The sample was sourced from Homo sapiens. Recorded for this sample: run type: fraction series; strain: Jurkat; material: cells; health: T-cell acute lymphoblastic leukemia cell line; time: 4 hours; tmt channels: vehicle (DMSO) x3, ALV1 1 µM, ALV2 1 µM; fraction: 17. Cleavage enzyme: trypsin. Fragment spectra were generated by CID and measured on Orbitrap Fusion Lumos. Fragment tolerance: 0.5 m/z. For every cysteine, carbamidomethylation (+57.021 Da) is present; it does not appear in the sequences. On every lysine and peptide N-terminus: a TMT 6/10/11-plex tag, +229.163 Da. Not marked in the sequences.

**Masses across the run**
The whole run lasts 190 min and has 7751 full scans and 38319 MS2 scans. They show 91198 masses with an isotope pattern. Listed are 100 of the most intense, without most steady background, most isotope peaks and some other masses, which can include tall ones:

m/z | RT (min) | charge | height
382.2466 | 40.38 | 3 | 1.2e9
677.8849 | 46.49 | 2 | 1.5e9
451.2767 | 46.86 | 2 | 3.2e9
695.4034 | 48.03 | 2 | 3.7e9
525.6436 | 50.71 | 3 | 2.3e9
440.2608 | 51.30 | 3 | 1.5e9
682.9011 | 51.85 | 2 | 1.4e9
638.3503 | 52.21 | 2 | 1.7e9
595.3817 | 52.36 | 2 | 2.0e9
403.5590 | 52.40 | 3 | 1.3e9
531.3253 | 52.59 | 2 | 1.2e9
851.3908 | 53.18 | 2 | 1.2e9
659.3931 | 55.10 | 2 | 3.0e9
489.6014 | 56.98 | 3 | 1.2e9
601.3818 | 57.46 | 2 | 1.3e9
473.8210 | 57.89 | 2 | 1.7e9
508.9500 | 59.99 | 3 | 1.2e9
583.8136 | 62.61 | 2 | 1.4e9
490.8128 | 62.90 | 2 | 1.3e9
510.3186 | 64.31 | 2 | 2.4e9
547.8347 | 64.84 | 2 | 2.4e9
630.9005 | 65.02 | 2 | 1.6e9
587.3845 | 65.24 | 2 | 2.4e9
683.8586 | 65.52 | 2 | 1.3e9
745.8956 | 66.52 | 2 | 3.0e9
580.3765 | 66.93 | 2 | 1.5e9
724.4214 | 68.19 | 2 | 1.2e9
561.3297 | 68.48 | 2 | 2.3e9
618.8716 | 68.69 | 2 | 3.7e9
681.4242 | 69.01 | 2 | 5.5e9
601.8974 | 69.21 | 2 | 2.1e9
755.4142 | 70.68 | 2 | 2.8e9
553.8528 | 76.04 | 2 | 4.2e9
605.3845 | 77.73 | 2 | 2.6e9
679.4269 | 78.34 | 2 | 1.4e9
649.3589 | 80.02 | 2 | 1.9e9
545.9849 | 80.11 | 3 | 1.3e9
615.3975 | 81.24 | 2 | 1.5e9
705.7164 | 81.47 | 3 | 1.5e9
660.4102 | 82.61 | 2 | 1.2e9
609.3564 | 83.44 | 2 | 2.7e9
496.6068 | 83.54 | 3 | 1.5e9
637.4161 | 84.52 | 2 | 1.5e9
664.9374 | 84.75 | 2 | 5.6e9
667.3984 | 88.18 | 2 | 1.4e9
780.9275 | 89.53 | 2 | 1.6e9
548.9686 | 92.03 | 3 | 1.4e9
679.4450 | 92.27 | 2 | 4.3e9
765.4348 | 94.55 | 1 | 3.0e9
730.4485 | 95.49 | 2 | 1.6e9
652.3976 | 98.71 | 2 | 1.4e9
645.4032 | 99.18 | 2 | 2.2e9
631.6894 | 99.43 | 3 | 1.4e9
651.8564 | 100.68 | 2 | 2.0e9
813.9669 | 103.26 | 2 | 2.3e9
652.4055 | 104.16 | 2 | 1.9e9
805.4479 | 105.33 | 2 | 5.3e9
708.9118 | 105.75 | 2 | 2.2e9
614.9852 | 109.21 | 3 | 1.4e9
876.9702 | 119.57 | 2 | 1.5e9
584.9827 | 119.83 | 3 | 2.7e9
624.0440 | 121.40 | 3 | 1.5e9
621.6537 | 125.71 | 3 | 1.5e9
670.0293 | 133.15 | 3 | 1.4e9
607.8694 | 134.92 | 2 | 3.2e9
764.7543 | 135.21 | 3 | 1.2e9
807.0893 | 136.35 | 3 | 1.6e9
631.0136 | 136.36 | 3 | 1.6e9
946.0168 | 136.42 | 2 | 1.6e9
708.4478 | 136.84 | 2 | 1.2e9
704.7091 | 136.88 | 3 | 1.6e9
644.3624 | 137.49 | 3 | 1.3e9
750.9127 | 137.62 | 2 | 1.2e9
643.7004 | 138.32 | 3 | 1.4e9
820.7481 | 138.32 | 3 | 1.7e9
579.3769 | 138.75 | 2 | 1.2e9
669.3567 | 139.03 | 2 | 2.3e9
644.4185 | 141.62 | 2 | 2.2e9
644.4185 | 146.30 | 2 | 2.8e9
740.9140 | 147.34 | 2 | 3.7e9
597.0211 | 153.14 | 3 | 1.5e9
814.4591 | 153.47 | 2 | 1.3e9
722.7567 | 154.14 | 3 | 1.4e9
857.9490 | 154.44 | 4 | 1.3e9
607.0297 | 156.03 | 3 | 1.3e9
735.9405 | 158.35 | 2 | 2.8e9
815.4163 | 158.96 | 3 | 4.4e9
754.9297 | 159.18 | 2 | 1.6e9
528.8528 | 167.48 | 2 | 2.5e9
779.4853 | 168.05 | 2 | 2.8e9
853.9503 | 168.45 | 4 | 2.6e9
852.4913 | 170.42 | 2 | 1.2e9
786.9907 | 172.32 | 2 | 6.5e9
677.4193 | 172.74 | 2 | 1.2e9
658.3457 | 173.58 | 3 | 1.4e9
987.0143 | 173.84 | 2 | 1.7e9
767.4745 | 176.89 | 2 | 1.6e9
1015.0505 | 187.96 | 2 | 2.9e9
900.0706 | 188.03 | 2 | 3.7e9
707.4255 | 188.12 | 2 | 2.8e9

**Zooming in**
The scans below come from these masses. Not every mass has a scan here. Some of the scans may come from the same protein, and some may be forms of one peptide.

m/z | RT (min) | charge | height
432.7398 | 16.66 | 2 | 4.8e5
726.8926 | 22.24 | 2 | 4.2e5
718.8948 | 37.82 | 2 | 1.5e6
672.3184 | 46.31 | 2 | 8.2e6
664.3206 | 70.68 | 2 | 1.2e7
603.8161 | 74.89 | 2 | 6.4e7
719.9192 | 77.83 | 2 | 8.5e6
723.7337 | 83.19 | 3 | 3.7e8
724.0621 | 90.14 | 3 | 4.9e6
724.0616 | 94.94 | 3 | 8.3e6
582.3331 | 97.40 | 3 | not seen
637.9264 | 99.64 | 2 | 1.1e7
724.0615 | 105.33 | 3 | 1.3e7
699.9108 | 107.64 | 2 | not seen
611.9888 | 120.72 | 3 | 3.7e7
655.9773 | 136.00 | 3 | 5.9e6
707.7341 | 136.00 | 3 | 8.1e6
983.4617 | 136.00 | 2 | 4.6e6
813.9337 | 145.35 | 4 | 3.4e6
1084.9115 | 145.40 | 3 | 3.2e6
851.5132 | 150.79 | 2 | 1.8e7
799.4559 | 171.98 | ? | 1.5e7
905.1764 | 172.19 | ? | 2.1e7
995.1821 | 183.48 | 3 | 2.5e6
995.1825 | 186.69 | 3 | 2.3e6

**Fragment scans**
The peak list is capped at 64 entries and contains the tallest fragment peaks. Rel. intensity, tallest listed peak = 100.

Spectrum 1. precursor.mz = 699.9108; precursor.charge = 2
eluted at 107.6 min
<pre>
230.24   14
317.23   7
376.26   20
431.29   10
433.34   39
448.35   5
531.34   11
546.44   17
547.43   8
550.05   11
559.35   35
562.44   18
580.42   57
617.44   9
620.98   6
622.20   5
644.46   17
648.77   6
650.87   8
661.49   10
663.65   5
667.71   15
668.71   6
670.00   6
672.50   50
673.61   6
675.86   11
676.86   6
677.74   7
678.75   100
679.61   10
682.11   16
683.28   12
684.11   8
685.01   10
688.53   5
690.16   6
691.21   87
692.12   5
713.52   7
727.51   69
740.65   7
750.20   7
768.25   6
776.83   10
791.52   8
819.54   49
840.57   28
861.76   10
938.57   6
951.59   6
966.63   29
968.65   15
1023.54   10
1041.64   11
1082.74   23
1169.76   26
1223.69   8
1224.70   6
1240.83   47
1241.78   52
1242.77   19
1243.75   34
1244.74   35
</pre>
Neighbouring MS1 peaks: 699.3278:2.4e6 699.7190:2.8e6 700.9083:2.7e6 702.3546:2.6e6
Peak identities: y1+ +K = 376.26, y2+ +G = 433.34, y3+ +F = 580.42, y4+ +F = 727.51, y5+ +L = 840.57, y6+ +Q = 968.65, y7+ +N = 1082.74, b1+ +S = 317.23, b2+ +N = 431.29, b3+ +Q = 559.35, b4+ +L = 672.50, b5+ +F = 819.54, b6+ +F = 966.63, b7+ +G = 1023.54, y3-H2O+ = 562.44, y6-NH3+ = 951.59, a3+ = 531.34, a4+ = 644.46, a5+ = 791.52, a6+ = 938.57, parent-H2O++ = 691.21, b4+ isotope = 673.61
Proposed sequence: SNQLFFGK (0.99)
From: Mitoguardin 2 (MIGA2, Q7L4E1)

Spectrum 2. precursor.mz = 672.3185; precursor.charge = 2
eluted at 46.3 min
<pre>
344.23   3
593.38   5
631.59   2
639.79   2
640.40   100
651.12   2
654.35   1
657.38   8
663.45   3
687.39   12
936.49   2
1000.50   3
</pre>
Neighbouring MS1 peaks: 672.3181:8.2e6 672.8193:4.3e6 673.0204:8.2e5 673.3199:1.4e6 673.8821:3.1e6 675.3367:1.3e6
Peak identities: y5+ = 657.38, y8+ +PMD = 1000.50, b1+ +N = 344.23, b4+ +PMD = 687.39, y5-NH3+ = 640.40, parent-H2O++ = 663.45
Proposed sequence: NPMDFSTM(+15.99)R (0.90)
From: Bromodomain adjacent to zinc finger domain protein 2A (BAZ2A, Q9UIF9)

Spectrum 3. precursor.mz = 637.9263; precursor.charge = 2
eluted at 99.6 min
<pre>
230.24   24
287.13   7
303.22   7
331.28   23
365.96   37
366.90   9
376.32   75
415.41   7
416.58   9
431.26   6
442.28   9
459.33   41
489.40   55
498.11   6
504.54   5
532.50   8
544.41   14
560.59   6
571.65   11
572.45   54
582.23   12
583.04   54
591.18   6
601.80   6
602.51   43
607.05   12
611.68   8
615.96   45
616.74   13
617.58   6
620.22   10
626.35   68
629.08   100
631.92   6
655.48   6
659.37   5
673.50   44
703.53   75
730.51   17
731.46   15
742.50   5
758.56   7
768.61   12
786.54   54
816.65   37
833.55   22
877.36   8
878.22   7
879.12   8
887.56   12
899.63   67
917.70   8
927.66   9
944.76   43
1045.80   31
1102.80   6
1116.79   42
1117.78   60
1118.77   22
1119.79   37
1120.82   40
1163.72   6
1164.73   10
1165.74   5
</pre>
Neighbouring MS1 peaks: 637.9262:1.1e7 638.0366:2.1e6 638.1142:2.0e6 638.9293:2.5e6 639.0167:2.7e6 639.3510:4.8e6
Peak identities: y1+ +K = 376.32, y2+ +I = 489.40, y3+ +L = 602.51, y4+ +T = 703.53, y5+ +L = 816.65, y6+ +Q = 944.76, b1+ +T = 331.28, b2+ +Q = 459.33, b3+ +L = 572.45, b4+ +T = 673.50, b5+ +L = 786.54, b6+ +I = 899.63, y6-NH3+ = 927.66, b2-NH3+ = 442.28, b4-H2O+ = 655.48, b5-H2O+ = 768.61, a1+ = 303.22, a2+ = 431.26, a3+ = 544.41, a5+ = 758.56, parent-H2O++ = 629.08
Proposed sequence: TQLTLIK (0.99)
From: Centriolin (CNTRL, Q7Z7A1)

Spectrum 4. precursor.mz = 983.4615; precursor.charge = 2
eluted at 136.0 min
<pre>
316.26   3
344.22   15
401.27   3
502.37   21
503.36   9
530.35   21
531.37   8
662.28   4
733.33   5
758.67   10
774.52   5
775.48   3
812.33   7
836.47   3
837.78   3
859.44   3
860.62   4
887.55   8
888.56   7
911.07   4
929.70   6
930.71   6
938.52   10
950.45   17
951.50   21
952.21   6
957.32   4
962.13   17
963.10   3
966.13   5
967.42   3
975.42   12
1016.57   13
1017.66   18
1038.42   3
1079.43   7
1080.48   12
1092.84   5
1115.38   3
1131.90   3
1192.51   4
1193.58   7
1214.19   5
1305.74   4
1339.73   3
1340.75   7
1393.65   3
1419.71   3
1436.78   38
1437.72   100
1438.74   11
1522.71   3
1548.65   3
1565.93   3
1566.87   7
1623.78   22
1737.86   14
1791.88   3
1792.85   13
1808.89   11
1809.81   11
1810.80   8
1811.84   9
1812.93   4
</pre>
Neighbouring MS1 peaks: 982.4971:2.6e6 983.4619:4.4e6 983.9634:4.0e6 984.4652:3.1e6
Peak identities: y3+ +PER = 401.27, y5+ +CT = 662.28, y6+ +A = 733.33, y8+ +GC = 950.45, y9+ +E = 1079.43, y10+ +L = 1192.51, y11+ +F = 1339.73, y12+ +P = 1436.78, b1+ +N = 344.22, b2+ +W = 530.35, b4+ +PF = 774.52, b5+ +L = 887.55, b6+ +E = 1016.57, b13+ = 1791.88, y12-NH3+ = 1419.71, b11-NH3+ = 1548.65, a1+ = 316.26, a2+ or y4+ = 502.37, parent-NH3++ = 975.42, b2+ isotope = 531.37, b4+ isotope = 775.48
Proposed sequence: NWPFLEGCACTPER (0.99)
From: Baculoviral IAP repeat-containing protein 5 (BIRC5, O15392)

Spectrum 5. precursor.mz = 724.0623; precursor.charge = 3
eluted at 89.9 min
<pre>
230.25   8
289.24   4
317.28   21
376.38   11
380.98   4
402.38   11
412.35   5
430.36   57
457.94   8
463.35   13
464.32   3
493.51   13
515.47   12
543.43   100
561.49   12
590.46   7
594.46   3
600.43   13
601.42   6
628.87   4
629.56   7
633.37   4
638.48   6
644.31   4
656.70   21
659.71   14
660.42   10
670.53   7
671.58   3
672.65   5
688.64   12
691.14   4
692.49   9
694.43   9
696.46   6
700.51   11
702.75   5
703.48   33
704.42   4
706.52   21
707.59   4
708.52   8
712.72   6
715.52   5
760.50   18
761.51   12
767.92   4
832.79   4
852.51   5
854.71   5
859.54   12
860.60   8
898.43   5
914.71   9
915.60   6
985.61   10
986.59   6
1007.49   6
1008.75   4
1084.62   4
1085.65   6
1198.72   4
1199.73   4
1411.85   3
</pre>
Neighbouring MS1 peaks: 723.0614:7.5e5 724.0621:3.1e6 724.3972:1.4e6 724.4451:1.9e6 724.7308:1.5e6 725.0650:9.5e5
Peak identities: y1+ +K = 376.38, y2+ +S = 463.35, y3+ +H = 600.43, y4+ +C = 760.50, y4++ = 380.98, y5+ +V = 859.54, y5++ = 430.36, y9++ = 628.87, b3+ +LQ(+0.98)A = 543.43, b7+ = 985.61, b7++ = 493.51, b8+ +V = 1084.62, b9+ +N = 1198.72, b10++ +I = 656.70, b13++ +VCH = 854.71, a3+ = 515.47, b6++ or y10+++ = 457.94, y14++ or b6+ = 914.71, y2+ isotope = 464.32, y3+ isotope = 601.42, y4+ isotope = 761.51, y5+ isotope = 860.60, b7+ isotope = 986.59
Proposed sequence: LQ(+0.98)AQQDAVNIVCHSK (0.45) or LQAQQ(+0.98)DAVNIVCHSK (0.30) or LQAQ(+0.98)QDAVNIVCHSK (0.20)
From: 26S proteasome non-ATPase regulatory subunit 4 (PSMD4, P55036)

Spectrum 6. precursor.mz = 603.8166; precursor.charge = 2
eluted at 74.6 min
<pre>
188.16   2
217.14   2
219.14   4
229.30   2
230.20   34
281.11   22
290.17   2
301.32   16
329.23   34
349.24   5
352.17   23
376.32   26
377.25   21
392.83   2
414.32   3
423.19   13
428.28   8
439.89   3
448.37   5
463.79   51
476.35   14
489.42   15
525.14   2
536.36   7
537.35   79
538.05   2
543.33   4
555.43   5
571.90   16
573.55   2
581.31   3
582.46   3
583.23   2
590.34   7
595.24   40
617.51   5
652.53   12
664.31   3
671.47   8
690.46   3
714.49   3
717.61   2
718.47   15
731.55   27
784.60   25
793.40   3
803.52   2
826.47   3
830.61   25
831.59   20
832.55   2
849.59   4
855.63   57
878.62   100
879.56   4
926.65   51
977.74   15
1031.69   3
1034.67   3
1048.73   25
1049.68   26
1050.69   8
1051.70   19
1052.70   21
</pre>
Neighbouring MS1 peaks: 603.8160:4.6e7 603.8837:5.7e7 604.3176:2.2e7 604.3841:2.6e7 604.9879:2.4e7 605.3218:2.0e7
Peak identities: y2+ +M(+15.99)D = 281.11, y3+ +A = 352.17, y4+ +A = 423.19, y5+ +L = 536.36, y6+ +Q = 664.31, y7+ +E = 793.40, b1+ +A = 301.32, b2+ +I = 414.32, b3+ +E = 543.33, b4+ +Q = 671.47, b5+ +L = 784.60, b6+ +A = 855.63, b7+ +A = 926.65, parent-H2O++ = 595.24
Proposed sequence: AIEQLAAM(+15.99)D (0.99)
From: Baculoviral IAP repeat-containing protein 5 (BIRC5, O15392)

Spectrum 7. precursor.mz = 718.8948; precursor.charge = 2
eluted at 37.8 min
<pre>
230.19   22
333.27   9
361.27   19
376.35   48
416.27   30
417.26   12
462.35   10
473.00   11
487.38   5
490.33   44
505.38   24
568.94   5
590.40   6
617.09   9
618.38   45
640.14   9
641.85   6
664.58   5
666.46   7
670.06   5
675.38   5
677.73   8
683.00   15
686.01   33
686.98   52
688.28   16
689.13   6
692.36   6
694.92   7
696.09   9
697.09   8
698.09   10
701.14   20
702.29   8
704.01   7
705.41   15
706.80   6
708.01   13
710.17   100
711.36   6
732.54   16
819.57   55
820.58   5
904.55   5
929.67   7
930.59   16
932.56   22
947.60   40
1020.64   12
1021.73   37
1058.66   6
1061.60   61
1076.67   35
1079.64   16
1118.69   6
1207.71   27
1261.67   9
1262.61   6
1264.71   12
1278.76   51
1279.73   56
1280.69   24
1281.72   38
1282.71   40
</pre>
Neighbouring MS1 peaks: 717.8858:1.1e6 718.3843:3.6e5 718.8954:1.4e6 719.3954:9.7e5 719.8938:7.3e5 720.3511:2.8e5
Peak identities: y1+ +K = 376.35, y2+ +E = 505.38, y4+ +NL = 732.54, y5+ +S = 819.57, y6+ +Q = 947.60, y7+ +E = 1076.67, b1+ +M = 361.27, b2+ +E = 490.33, b4+ +QS = 705.41, b6+ +NL = 932.56, b7+ +E = 1061.60, y2-H2O+ = 487.38, y6-H2O+ = 929.67, y6-NH3+ = 930.59, y7-H2O+ = 1058.66, a1+ = 333.27, a2+ = 462.35, a3+ = 590.40, a6+ = 904.55, b3+ or y3+ = 618.38, parent-H2O++ = 710.17, y5+ isotope = 820.58
Proposed sequence: MEQSNLEK (0.99)
From: Centriolin (CNTRL, Q7Z7A1)

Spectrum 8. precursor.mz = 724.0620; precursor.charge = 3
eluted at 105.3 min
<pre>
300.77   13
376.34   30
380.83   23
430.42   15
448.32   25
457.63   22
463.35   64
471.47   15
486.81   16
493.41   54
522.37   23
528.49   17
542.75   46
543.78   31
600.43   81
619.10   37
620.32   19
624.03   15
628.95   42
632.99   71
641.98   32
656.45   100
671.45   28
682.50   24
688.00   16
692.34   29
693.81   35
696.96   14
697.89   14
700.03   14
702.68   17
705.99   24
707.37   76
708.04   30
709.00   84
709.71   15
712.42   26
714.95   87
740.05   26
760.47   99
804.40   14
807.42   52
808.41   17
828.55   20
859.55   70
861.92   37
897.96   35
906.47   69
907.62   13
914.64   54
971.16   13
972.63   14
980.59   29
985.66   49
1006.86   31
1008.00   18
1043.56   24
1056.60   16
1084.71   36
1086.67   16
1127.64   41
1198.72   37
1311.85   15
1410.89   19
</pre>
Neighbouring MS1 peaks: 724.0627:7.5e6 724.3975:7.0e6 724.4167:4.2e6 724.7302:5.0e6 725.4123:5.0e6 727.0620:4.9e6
Peak identities: y1+ +K = 376.34, y2+ +S = 463.35, y3+ +H = 600.43, y3++ = 300.77, y4+ +C = 760.47, y4++ = 380.83, y5+ +V = 859.55, y5++ = 430.42, y6+ +I = 972.63, y6++ = 486.81, y7+ +N = 1086.67, y9++ +AV = 628.95, b2+ +LQ = 471.47, b4+ +AQ(+0.98) = 671.45, b7+ +QDA = 985.66, b7++ = 493.41, b8+ +V = 1084.71, b8++ = 542.75, b9+ +N = 1198.72, b10+ +I = 1311.85, b10++ = 656.45, b11+ +V = 1410.89, b11++ = 705.99, b14++ +CHS = 897.96, b11-H2O++ = 696.96, y14++ or b6+ = 914.64
Proposed sequence: LQAQ(+0.98)QDAVNIVCHSK (0.75) or LQ(+0.98)AQQDAVNIVCHSK (0.15) or LQAQQ(+0.98)DAVNIVCHSK (0.05)
From: 26S proteasome non-ATPase regulatory subunit 4 (PSMD4, P55036)

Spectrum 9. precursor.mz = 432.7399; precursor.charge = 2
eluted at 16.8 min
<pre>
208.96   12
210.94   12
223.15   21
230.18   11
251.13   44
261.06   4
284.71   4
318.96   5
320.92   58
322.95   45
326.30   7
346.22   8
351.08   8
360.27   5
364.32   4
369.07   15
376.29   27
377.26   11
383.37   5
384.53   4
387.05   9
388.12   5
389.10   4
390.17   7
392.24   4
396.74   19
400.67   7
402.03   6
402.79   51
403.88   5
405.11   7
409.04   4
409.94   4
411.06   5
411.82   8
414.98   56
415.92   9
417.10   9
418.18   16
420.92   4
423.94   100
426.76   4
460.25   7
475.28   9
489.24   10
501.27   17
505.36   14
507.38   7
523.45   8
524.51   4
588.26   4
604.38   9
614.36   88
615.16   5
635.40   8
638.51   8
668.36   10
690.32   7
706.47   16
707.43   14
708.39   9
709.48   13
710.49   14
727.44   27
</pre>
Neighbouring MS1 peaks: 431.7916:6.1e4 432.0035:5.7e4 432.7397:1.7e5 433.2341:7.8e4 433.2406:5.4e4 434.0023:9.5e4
Peak identities: -
Proposed sequence: unknown

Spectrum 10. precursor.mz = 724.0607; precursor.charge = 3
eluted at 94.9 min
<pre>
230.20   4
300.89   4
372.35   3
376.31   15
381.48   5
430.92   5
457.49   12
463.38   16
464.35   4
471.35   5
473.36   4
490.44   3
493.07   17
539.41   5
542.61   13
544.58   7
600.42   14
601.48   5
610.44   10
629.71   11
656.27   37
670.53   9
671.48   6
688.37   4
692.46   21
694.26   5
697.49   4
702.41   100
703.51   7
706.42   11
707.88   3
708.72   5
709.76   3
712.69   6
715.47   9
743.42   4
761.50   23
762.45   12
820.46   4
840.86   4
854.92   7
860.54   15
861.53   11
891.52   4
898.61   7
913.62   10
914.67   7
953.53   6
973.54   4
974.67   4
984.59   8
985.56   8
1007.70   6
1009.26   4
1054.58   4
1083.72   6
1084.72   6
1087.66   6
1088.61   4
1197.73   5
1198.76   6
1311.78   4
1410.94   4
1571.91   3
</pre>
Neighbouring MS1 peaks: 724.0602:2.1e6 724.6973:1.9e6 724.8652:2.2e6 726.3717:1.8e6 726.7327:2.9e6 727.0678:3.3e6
Peak identities: -
Proposed sequence: no peptide assigned

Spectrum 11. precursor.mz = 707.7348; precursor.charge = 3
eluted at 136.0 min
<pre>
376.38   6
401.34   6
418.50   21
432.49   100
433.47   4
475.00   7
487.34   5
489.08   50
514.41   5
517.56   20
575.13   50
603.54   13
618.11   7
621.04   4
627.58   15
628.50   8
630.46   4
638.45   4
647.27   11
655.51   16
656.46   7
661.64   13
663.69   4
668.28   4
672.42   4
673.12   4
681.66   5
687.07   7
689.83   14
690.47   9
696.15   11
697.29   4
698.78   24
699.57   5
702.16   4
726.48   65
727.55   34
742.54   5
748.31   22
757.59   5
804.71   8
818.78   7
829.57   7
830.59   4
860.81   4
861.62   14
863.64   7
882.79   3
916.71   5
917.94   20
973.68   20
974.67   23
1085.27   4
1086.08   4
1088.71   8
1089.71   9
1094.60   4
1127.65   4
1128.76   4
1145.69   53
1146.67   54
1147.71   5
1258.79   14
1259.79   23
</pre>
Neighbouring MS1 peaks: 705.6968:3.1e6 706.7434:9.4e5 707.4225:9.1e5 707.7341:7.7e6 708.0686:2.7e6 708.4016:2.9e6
Peak identities: y3+ +LIR = 401.34, y4+ +I = 514.41, y5+ +L = 627.58, y6+ +D = 742.54, y7+ +S = 829.57, y8+ +S = 916.71, y9+ +G = 973.68, y10+ +D = 1088.71, y11+ +G = 1145.69, y12+ +L = 1258.79, y13++ +H = 698.78, b5+ = 655.51, b6+ +A = 726.48, b7+ +H = 863.64, b7++ = 432.49, b8++ +L = 489.08, b9++ +G = 517.56, b10++ +D = 575.13, b11++ +G = 603.54, b12++ +S = 647.27, b13++ +S = 690.47, b14++ +D = 748.31, b15++ +L = 804.71, y11-H2O+ = 1127.65, y18++ or b17++ = 917.94, y5+ isotope = 628.50, b5+ isotope = 656.46, b6+ isotope = 727.55, y7+ isotope = 830.59
Proposed sequence: GLSPAAHLGDGSSDLILIR (0.99)
From: Ceramide kinase (CERK, Q8TCT0)

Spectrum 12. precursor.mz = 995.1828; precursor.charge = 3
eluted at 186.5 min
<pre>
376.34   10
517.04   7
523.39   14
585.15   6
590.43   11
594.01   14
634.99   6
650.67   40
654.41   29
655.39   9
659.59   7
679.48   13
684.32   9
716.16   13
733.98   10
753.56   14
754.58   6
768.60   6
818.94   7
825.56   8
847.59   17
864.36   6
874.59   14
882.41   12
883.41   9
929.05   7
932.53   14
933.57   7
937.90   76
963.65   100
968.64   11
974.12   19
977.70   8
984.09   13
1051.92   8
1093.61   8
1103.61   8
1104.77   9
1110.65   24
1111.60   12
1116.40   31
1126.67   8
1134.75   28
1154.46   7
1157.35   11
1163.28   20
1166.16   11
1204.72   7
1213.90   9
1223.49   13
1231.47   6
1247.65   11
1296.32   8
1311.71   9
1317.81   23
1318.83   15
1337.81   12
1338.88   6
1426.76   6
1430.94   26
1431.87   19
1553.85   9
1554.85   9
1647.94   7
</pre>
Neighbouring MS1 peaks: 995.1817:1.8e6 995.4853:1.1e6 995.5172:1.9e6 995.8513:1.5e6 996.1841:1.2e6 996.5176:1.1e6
Peak identities: y1+ +K = 376.34, y2+ +M(+15.99) = 523.39, y3+ +M = 654.41, y4+ +V = 753.56, y5+ +E = 882.41, y7+ +NN = 1110.65, y9+ +NL = 1337.81, y10++ +E = 733.98, y11+ +S = 1553.85, b6+ = 874.59, b8++ +GT = 517.04, b9+ +A = 1103.61, b10+ +T = 1204.72, b11+ +I = 1317.81, b11++ = 659.59, b12+ +I = 1430.94, b12++ = 716.16, b16++ = 937.90, b18++ +NN = 1051.92, b19++ +E = 1116.40, b21++ +VM = 1231.47, y7-NH3+ = 1093.61, y11-H2O++ = 768.60, b11-H2O++ = 650.67, y3+ isotope = 655.39, y4+ isotope = 754.58, y7+ isotope = 1111.60, b11+ isotope = 1318.83, y9+ isotope = 1338.88, b12+ isotope = 1431.87, y11+ isotope = 1554.85
Proposed sequence: VANCSLGTATIISENLNNEVMM(+15.99)K (0.95) or VANCSLGTATIISENLNNEVM(+15.99)MK (0.05)
From: Rab11 family-interacting protein 1 (RAB11FIP1, Q6WKZ4)

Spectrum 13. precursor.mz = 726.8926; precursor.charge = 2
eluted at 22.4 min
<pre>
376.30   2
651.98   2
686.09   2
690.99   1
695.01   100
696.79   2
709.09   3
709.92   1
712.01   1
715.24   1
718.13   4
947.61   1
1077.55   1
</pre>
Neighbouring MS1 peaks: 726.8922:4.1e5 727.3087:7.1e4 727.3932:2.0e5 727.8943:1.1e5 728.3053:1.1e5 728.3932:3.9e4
Peak identities: y1+ +K = 376.30, b7+ = 1077.55, parent-H2O++ = 718.13
Proposed sequence: M(+15.99)EQSNLEK (0.90)
From: Centriolin (CNTRL, Q7Z7A1)

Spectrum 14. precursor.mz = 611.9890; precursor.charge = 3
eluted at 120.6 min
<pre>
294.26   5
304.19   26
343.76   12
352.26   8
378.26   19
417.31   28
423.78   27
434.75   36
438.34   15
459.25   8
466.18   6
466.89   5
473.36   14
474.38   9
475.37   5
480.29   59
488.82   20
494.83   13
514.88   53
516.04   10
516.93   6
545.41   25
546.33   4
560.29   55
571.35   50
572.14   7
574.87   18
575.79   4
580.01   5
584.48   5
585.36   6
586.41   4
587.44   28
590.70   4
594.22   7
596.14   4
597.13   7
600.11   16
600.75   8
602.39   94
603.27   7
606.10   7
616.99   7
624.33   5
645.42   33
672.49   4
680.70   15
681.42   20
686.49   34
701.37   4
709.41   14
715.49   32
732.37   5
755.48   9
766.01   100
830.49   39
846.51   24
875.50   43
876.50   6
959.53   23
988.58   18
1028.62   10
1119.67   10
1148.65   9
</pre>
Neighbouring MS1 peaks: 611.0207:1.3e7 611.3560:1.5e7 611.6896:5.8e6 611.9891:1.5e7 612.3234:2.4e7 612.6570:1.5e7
Peak identities: y2+ +ER = 304.19, y3+ +L = 417.31, y4+ +Q = 545.41, y5+ +G = 602.39, y6+ +L = 715.49, y7+ +C = 875.50, y7++ = 438.34, y8+ +L = 988.58, y8++ = 494.83, y9+ +C = 1148.65, y9++ = 574.87, y10++ +V = 624.33, b3+ +SAA = 459.25, b4+ +Q = 587.44, b5+ +V = 686.49, b5++ = 343.76, b6+ +C = 846.51, b6++ = 423.78, b7+ +L = 959.53, b7++ = 480.29, b8+ +C = 1119.67, b8++ = 560.29, b9++ +L = 616.99, b10++ +G = 645.42, b11++ +Q = 709.41, b12++ +L = 766.01, b13++ +E = 830.49, y5-NH3+ = 585.36, parent-H2O+++ = 606.10, y4+ isotope = 546.33, y5+ isotope = 603.27, y7+ isotope = 876.50
Proposed sequence: SAAQVCLCLGQLER (0.99)
From: Bromodomain adjacent to zinc finger domain protein 2A (BAZ2A, Q9UIF9)

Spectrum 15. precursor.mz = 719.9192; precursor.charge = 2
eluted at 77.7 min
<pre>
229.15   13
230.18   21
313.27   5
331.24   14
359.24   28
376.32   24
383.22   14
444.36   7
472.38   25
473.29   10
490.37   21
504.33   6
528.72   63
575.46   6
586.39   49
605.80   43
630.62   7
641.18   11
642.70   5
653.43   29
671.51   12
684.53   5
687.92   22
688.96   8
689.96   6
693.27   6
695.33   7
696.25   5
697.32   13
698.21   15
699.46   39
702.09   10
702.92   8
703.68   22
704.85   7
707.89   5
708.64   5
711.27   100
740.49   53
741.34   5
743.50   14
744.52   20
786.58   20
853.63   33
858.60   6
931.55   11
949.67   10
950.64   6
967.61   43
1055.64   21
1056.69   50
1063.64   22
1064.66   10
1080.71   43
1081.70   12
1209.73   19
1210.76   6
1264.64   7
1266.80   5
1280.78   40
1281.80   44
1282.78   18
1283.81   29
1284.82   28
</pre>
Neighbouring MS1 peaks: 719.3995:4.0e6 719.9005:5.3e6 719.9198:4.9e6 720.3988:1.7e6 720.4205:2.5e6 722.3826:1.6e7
Peak identities: y1+ +K = 376.32, y2+ +N = 490.37, y3+ +Y = 653.43, y4+ +S = 740.49, y5+ +L = 853.63, y6+ +N = 967.61, y7+ +L = 1080.71, b1+ +E = 359.24, b2+ +L = 472.38, b3+ +N = 586.39, b4+ +L = 699.46, b5+ +S = 786.58, b6+ +Y = 949.67, b7+ +N = 1063.64, b6-H2O+ = 931.55, a1+ = 331.24, a2+ = 444.36, a4+ = 671.51, parent-H2O++ = 711.27, b2+ isotope = 473.29, y4+ isotope = 741.34, b7+ isotope = 1064.66, y7+ isotope = 1081.70
Proposed sequence: ELNLSYNK (0.99)
From: Centriolin (CNTRL, Q7Z7A1)

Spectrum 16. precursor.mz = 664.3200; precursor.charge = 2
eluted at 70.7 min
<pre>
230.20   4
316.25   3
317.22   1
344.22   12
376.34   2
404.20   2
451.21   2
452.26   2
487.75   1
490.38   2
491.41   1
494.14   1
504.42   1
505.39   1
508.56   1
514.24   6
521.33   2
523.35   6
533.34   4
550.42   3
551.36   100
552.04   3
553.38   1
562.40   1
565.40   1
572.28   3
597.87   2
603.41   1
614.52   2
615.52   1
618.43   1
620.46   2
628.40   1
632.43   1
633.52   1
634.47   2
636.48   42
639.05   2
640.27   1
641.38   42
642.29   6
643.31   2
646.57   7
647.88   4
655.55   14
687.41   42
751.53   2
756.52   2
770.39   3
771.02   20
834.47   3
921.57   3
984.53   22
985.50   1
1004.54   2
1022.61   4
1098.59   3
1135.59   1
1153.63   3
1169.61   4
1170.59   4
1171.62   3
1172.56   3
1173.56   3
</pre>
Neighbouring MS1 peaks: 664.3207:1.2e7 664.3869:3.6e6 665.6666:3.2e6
Compared with scan 2, the neutral mass is about 16.00 Da lighter. The peaks in common include that scan's b1+ and b4+. Moved by the same mass: scan 2's y5+ to 641.38, y8+ to 984.53.
Peak identities: y5+ = 641.38, y8+ +PMD = 984.53, b1+ +N = 344.22, b3+ +PM = 572.28, b4+ +D = 687.41, b5+ +F = 834.47, b6+ +S = 921.57, b7+ +T = 1022.61, b8+ +M = 1153.63, a1+ = 316.25, parent-H2O++ = 655.55, y5+ isotope = 642.29, y8+ isotope = 985.50
Proposed sequence: NPMDFSTMR (0.99)
From: Bromodomain adjacent to zinc finger domain protein 2A (BAZ2A, Q9UIF9)

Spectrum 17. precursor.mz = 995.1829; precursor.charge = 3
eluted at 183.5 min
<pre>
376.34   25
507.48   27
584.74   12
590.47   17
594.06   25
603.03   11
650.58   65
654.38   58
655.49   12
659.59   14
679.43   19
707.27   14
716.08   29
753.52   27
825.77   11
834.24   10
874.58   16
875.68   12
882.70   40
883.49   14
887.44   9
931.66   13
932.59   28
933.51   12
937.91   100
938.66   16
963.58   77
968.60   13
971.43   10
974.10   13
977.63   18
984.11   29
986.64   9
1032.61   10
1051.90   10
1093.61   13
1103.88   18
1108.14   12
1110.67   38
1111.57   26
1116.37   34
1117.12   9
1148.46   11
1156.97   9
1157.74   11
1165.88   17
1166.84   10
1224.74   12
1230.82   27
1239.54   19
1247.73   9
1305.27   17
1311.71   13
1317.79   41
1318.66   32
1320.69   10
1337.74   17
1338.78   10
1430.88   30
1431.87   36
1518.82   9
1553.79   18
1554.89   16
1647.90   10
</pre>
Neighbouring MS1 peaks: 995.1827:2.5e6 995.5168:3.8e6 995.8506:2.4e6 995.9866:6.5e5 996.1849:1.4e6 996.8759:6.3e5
Same precursor as scan 12, but 3 min earlier. A modification may sit on another residue here, which would move the fragments between the two sites. Shared peaks include that scan's b19++, y1+, y3+, y4+, y5+, y7+, y9+ and y11+.
Peak identities: y1+ +K = 376.34, y2+ +M = 507.48, y3+ +M(+15.99) = 654.38, y4+ +V = 753.52, y5+ +E = 882.70, y7+ +NN = 1110.67, y9+ +NL = 1337.74, y11+ +SE = 1553.79, y12++ +I = 834.24, b6+ = 874.58, b7+ +G = 931.66, b8+ +T = 1032.61, b11+ +ATI = 1317.79, b11++ = 659.59, b12+ +I = 1430.88, b12++ = 716.08, b16++ = 937.91, b18++ +NN = 1051.90, b19++ +E = 1116.37, b20++ +V = 1165.88, b21++ +M(+15.99) = 1239.54, y7-NH3+ = 1093.61, y9-NH3+ = 1320.69, b11-H2O++ = 650.58, y3+ isotope = 655.49, y7+ isotope = 1111.57, b11+ isotope = 1318.66, y9+ isotope = 1338.78, y11+ isotope = 1554.89
Proposed sequence: VANCSLGTATIISENLNNEVM(+15.99)MK (0.85) or VANCSLGTATIISENLNNEVMM(+15.99)K (0.15)
From: Rab11 family-interacting protein 1 (RAB11FIP1, Q6WKZ4)

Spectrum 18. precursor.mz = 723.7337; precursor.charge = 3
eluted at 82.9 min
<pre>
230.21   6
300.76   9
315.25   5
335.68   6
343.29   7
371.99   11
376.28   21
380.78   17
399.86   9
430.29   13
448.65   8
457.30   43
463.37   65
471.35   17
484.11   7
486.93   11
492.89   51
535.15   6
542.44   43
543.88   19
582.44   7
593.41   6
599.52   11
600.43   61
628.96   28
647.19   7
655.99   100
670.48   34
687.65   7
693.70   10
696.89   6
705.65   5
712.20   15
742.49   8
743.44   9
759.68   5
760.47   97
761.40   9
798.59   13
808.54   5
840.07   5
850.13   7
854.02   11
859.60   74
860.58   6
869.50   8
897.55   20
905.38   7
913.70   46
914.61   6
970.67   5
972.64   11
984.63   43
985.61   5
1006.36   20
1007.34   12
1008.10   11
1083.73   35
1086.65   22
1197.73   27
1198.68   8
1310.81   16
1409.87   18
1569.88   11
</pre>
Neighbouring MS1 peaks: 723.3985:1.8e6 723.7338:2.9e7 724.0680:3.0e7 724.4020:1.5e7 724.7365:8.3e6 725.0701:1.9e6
Peak identities: y1+ +K = 376.28, y2+ +S = 463.37, y3+ +H = 600.43, y3++ = 300.76, y4+ +C = 760.47, y4++ = 380.78, y5+ +V = 859.60, y5++ = 430.29, y6+ +I = 972.64, y6++ = 486.93, y7+ +N = 1086.65, y7++ = 543.88, y8++ +V = 593.41, y9++ +A = 628.96, y13++ = 850.13, b1+ +L = 343.29, b2+ +Q = 471.35, b4+ +AQ = 670.48, b5+ +Q = 798.59, b5++ = 399.86, b7+ +DA = 984.63, b7++ = 492.89, b8+ +V = 1083.73, b9+ +N = 1197.73, b9++ = 599.52, b10+ +I = 1310.81, b10++ = 655.99, b11+ +V = 1409.87, b11++ = 705.65, b12+ +C = 1569.88, b13++ +H = 854.02, b14++ +S = 897.55, y3-H2O+ = 582.44, y4-H2O+ = 742.49, y4-NH3+ = 743.44, a1+ = 315.25, b3+ or b8++ = 542.44, b6+ or y14++ = 913.70, y4+ isotope = 761.40, y5+ isotope = 860.58, b7+ isotope = 985.61, b9+ isotope = 1198.68
Proposed sequence: LQAQQDAVNIVCHSK (0.99)
From: 26S proteasome non-ATPase regulatory subunit 4 (PSMD4, P55036)

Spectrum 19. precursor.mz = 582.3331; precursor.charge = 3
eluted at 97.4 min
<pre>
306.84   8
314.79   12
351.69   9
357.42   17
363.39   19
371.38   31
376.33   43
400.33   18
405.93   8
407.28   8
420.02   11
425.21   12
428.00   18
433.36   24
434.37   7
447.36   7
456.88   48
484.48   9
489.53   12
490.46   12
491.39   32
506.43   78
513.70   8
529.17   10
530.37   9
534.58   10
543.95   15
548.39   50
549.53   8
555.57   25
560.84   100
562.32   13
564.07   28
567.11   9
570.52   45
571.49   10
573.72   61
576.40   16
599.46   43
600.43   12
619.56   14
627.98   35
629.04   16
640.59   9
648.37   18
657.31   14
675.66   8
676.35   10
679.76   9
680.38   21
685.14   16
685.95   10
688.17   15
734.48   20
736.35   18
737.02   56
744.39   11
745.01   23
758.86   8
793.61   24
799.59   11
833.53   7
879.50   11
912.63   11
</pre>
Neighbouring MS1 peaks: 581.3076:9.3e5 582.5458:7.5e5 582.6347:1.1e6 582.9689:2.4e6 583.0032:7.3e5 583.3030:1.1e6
Peak identities: y1+ +K = 376.33, y2+ +D = 491.39, y3+ +G = 548.39, y4+ +A = 619.56, y5+ +D = 734.48, y6+ +V = 833.53, y9++ +QAL = 573.72, b5+ = 799.59, b6+ +L = 912.63, b6++ = 456.88, b7++ +V = 506.43, b8++ +D = 564.07, b9++ +A = 599.46, b10++ +G = 627.98, y3+ isotope = 549.53
Proposed sequence: EIQQALVDAGDK (0.99)
From: Ufm1-specific protease 2 (UFSP2, Q9NUQ7)

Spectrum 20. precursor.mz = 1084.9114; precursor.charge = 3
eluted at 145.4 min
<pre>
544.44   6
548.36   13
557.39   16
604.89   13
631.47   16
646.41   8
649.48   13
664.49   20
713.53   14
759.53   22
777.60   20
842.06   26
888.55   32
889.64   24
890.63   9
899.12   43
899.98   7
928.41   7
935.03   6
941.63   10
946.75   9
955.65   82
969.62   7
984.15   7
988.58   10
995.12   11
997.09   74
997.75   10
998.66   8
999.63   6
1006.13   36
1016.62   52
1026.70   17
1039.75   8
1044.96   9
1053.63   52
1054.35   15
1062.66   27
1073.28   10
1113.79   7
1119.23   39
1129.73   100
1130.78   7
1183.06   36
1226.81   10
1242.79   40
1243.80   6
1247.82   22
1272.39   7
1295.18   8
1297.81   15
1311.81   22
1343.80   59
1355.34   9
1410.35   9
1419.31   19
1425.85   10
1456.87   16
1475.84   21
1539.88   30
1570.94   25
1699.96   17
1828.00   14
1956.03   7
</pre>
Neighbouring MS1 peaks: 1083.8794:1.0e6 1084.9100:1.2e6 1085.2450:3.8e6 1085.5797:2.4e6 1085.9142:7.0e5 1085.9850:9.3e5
Peak identities: y4+ = 544.44, y5+ +S = 631.47, y6+ +Q = 759.53, y7+ +E = 888.55, y8+ +Q = 1016.62, y9+ +L = 1129.73, y10+ +I = 1242.79, y11+ +T = 1343.80, y12+ +L = 1456.87, y13+ +N = 1570.94, y14+ +E = 1699.96, y15+ +Q = 1828.00, y16+ +Q = 1956.03, y22++ = 1295.18, b4+ = 664.49, b7+ +PQH = 1026.70, b8+ +S = 1113.79, b8++ = 557.39, b9+ +L = 1226.81, b10+ +A = 1297.81, b10++ = 649.48, b11+ +Q = 1425.85, b11++ = 713.53, b14++ +QEN = 899.12, b15++ +L = 955.65, b16++ +T = 1006.13, b17++ +I = 1062.66, b18++ +L = 1119.23, b20++ +QE = 1247.82, b21++ +Q = 1311.81, b22++ +S = 1355.34, b23++ +Q = 1419.31, b24++ +I = 1475.84, b25++ +Q = 1539.88, y16-H2O++ = 969.62, b4-H2O+ = 646.41, b15-H2O++ = 946.75, b16-H2O++ = 997.09, b17-H2O++ = 1053.63, b23-H2O++ = 1410.35, b12++ or y13-NH3++ = 777.60, y20++ or b19++ = 1183.06, y9+ isotope = 1130.78, y10+ isotope = 1243.80
Proposed sequence: SLSFPQHSLAQQENLTILQEQSQIQR (0.99)
From: Centrosomal protein of 295 kDa (CEP295, Q9C0D2)

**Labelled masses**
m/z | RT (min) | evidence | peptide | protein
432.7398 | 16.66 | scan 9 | unassigned | -
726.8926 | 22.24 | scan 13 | M(+15.99)EQSNLEK | CNTRL
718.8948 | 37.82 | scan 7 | MEQSNLEK | CNTRL
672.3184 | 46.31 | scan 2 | NPMDFSTM(+15.99)R | BAZ2A
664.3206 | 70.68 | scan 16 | NPMDFSTMR | BAZ2A
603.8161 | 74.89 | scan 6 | AIEQLAAM(+15.99)D | BIRC5
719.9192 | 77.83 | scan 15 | ELNLSYNK | CNTRL
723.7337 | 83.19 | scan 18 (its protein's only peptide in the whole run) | LQAQQDAVNIVCHSK | PSMD4 (rests on one peptide)
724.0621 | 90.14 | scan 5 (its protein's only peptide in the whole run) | LQ(+0.98)AQQDAVNIVCHSK (site uncertain) | PSMD4 (rests on one peptide)
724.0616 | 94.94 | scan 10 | unassigned | -
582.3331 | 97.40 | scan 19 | EIQQALVDAGDK | UFSP2
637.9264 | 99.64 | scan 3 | TQLTLIK | CNTRL
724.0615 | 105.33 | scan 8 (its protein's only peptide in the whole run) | LQAQ(+0.98)QDAVNIVCHSK (site uncertain) | PSMD4 (rests on one peptide)
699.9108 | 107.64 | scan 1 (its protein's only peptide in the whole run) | SNQLFFGK | MIGA2 (rests on one peptide)
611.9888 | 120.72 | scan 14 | SAAQVCLCLGQLER | BAZ2A
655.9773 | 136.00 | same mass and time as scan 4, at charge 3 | NWPFLEGCACTPER | BIRC5
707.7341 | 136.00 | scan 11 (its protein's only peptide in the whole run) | GLSPAAHLGDGSSDLILIR | CERK (rests on one peptide)
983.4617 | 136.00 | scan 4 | NWPFLEGCACTPER | BIRC5
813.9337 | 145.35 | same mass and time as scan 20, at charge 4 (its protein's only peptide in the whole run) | SLSFPQHSLAQQENLTILQEQSQIQR | CEP295 (rests on one peptide)
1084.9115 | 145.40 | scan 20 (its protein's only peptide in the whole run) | SLSFPQHSLAQQENLTILQEQSQIQR | CEP295 (rests on one peptide)
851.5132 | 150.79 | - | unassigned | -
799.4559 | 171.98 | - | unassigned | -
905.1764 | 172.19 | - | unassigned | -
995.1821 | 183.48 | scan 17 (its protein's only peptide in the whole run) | VANCSLGTATIISENLNNEVM(+15.99)MK (site uncertain) | RAB11FIP1 (rests on one peptide)
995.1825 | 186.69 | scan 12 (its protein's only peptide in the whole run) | VANCSLGTATIISENLNNEVMM(+15.99)K (site uncertain) | RAB11FIP1 (rests on one peptide)

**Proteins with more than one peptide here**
- Scans 2, 14 and 16: 2 peptides of Bromodomain adjacent to zinc finger domain protein 2A (BAZ2A, Q9UIF9). These scans cover residues 1653-1666 and 1836-1844 of its 1905 residues.
- Scans 3, 7, 13 and 15: 3 peptides of Centriolin (CNTRL, Q7Z7A1). These scans cover residues 151-158, 1668-1674 and 1819-1826 of its 2325 residues.
- Scans 4 and 6: 2 peptides of Baculoviral IAP repeat-containing protein 5 (BIRC5, O15392). These scans cover residues 24-37 and 134-142 of its 142 residues.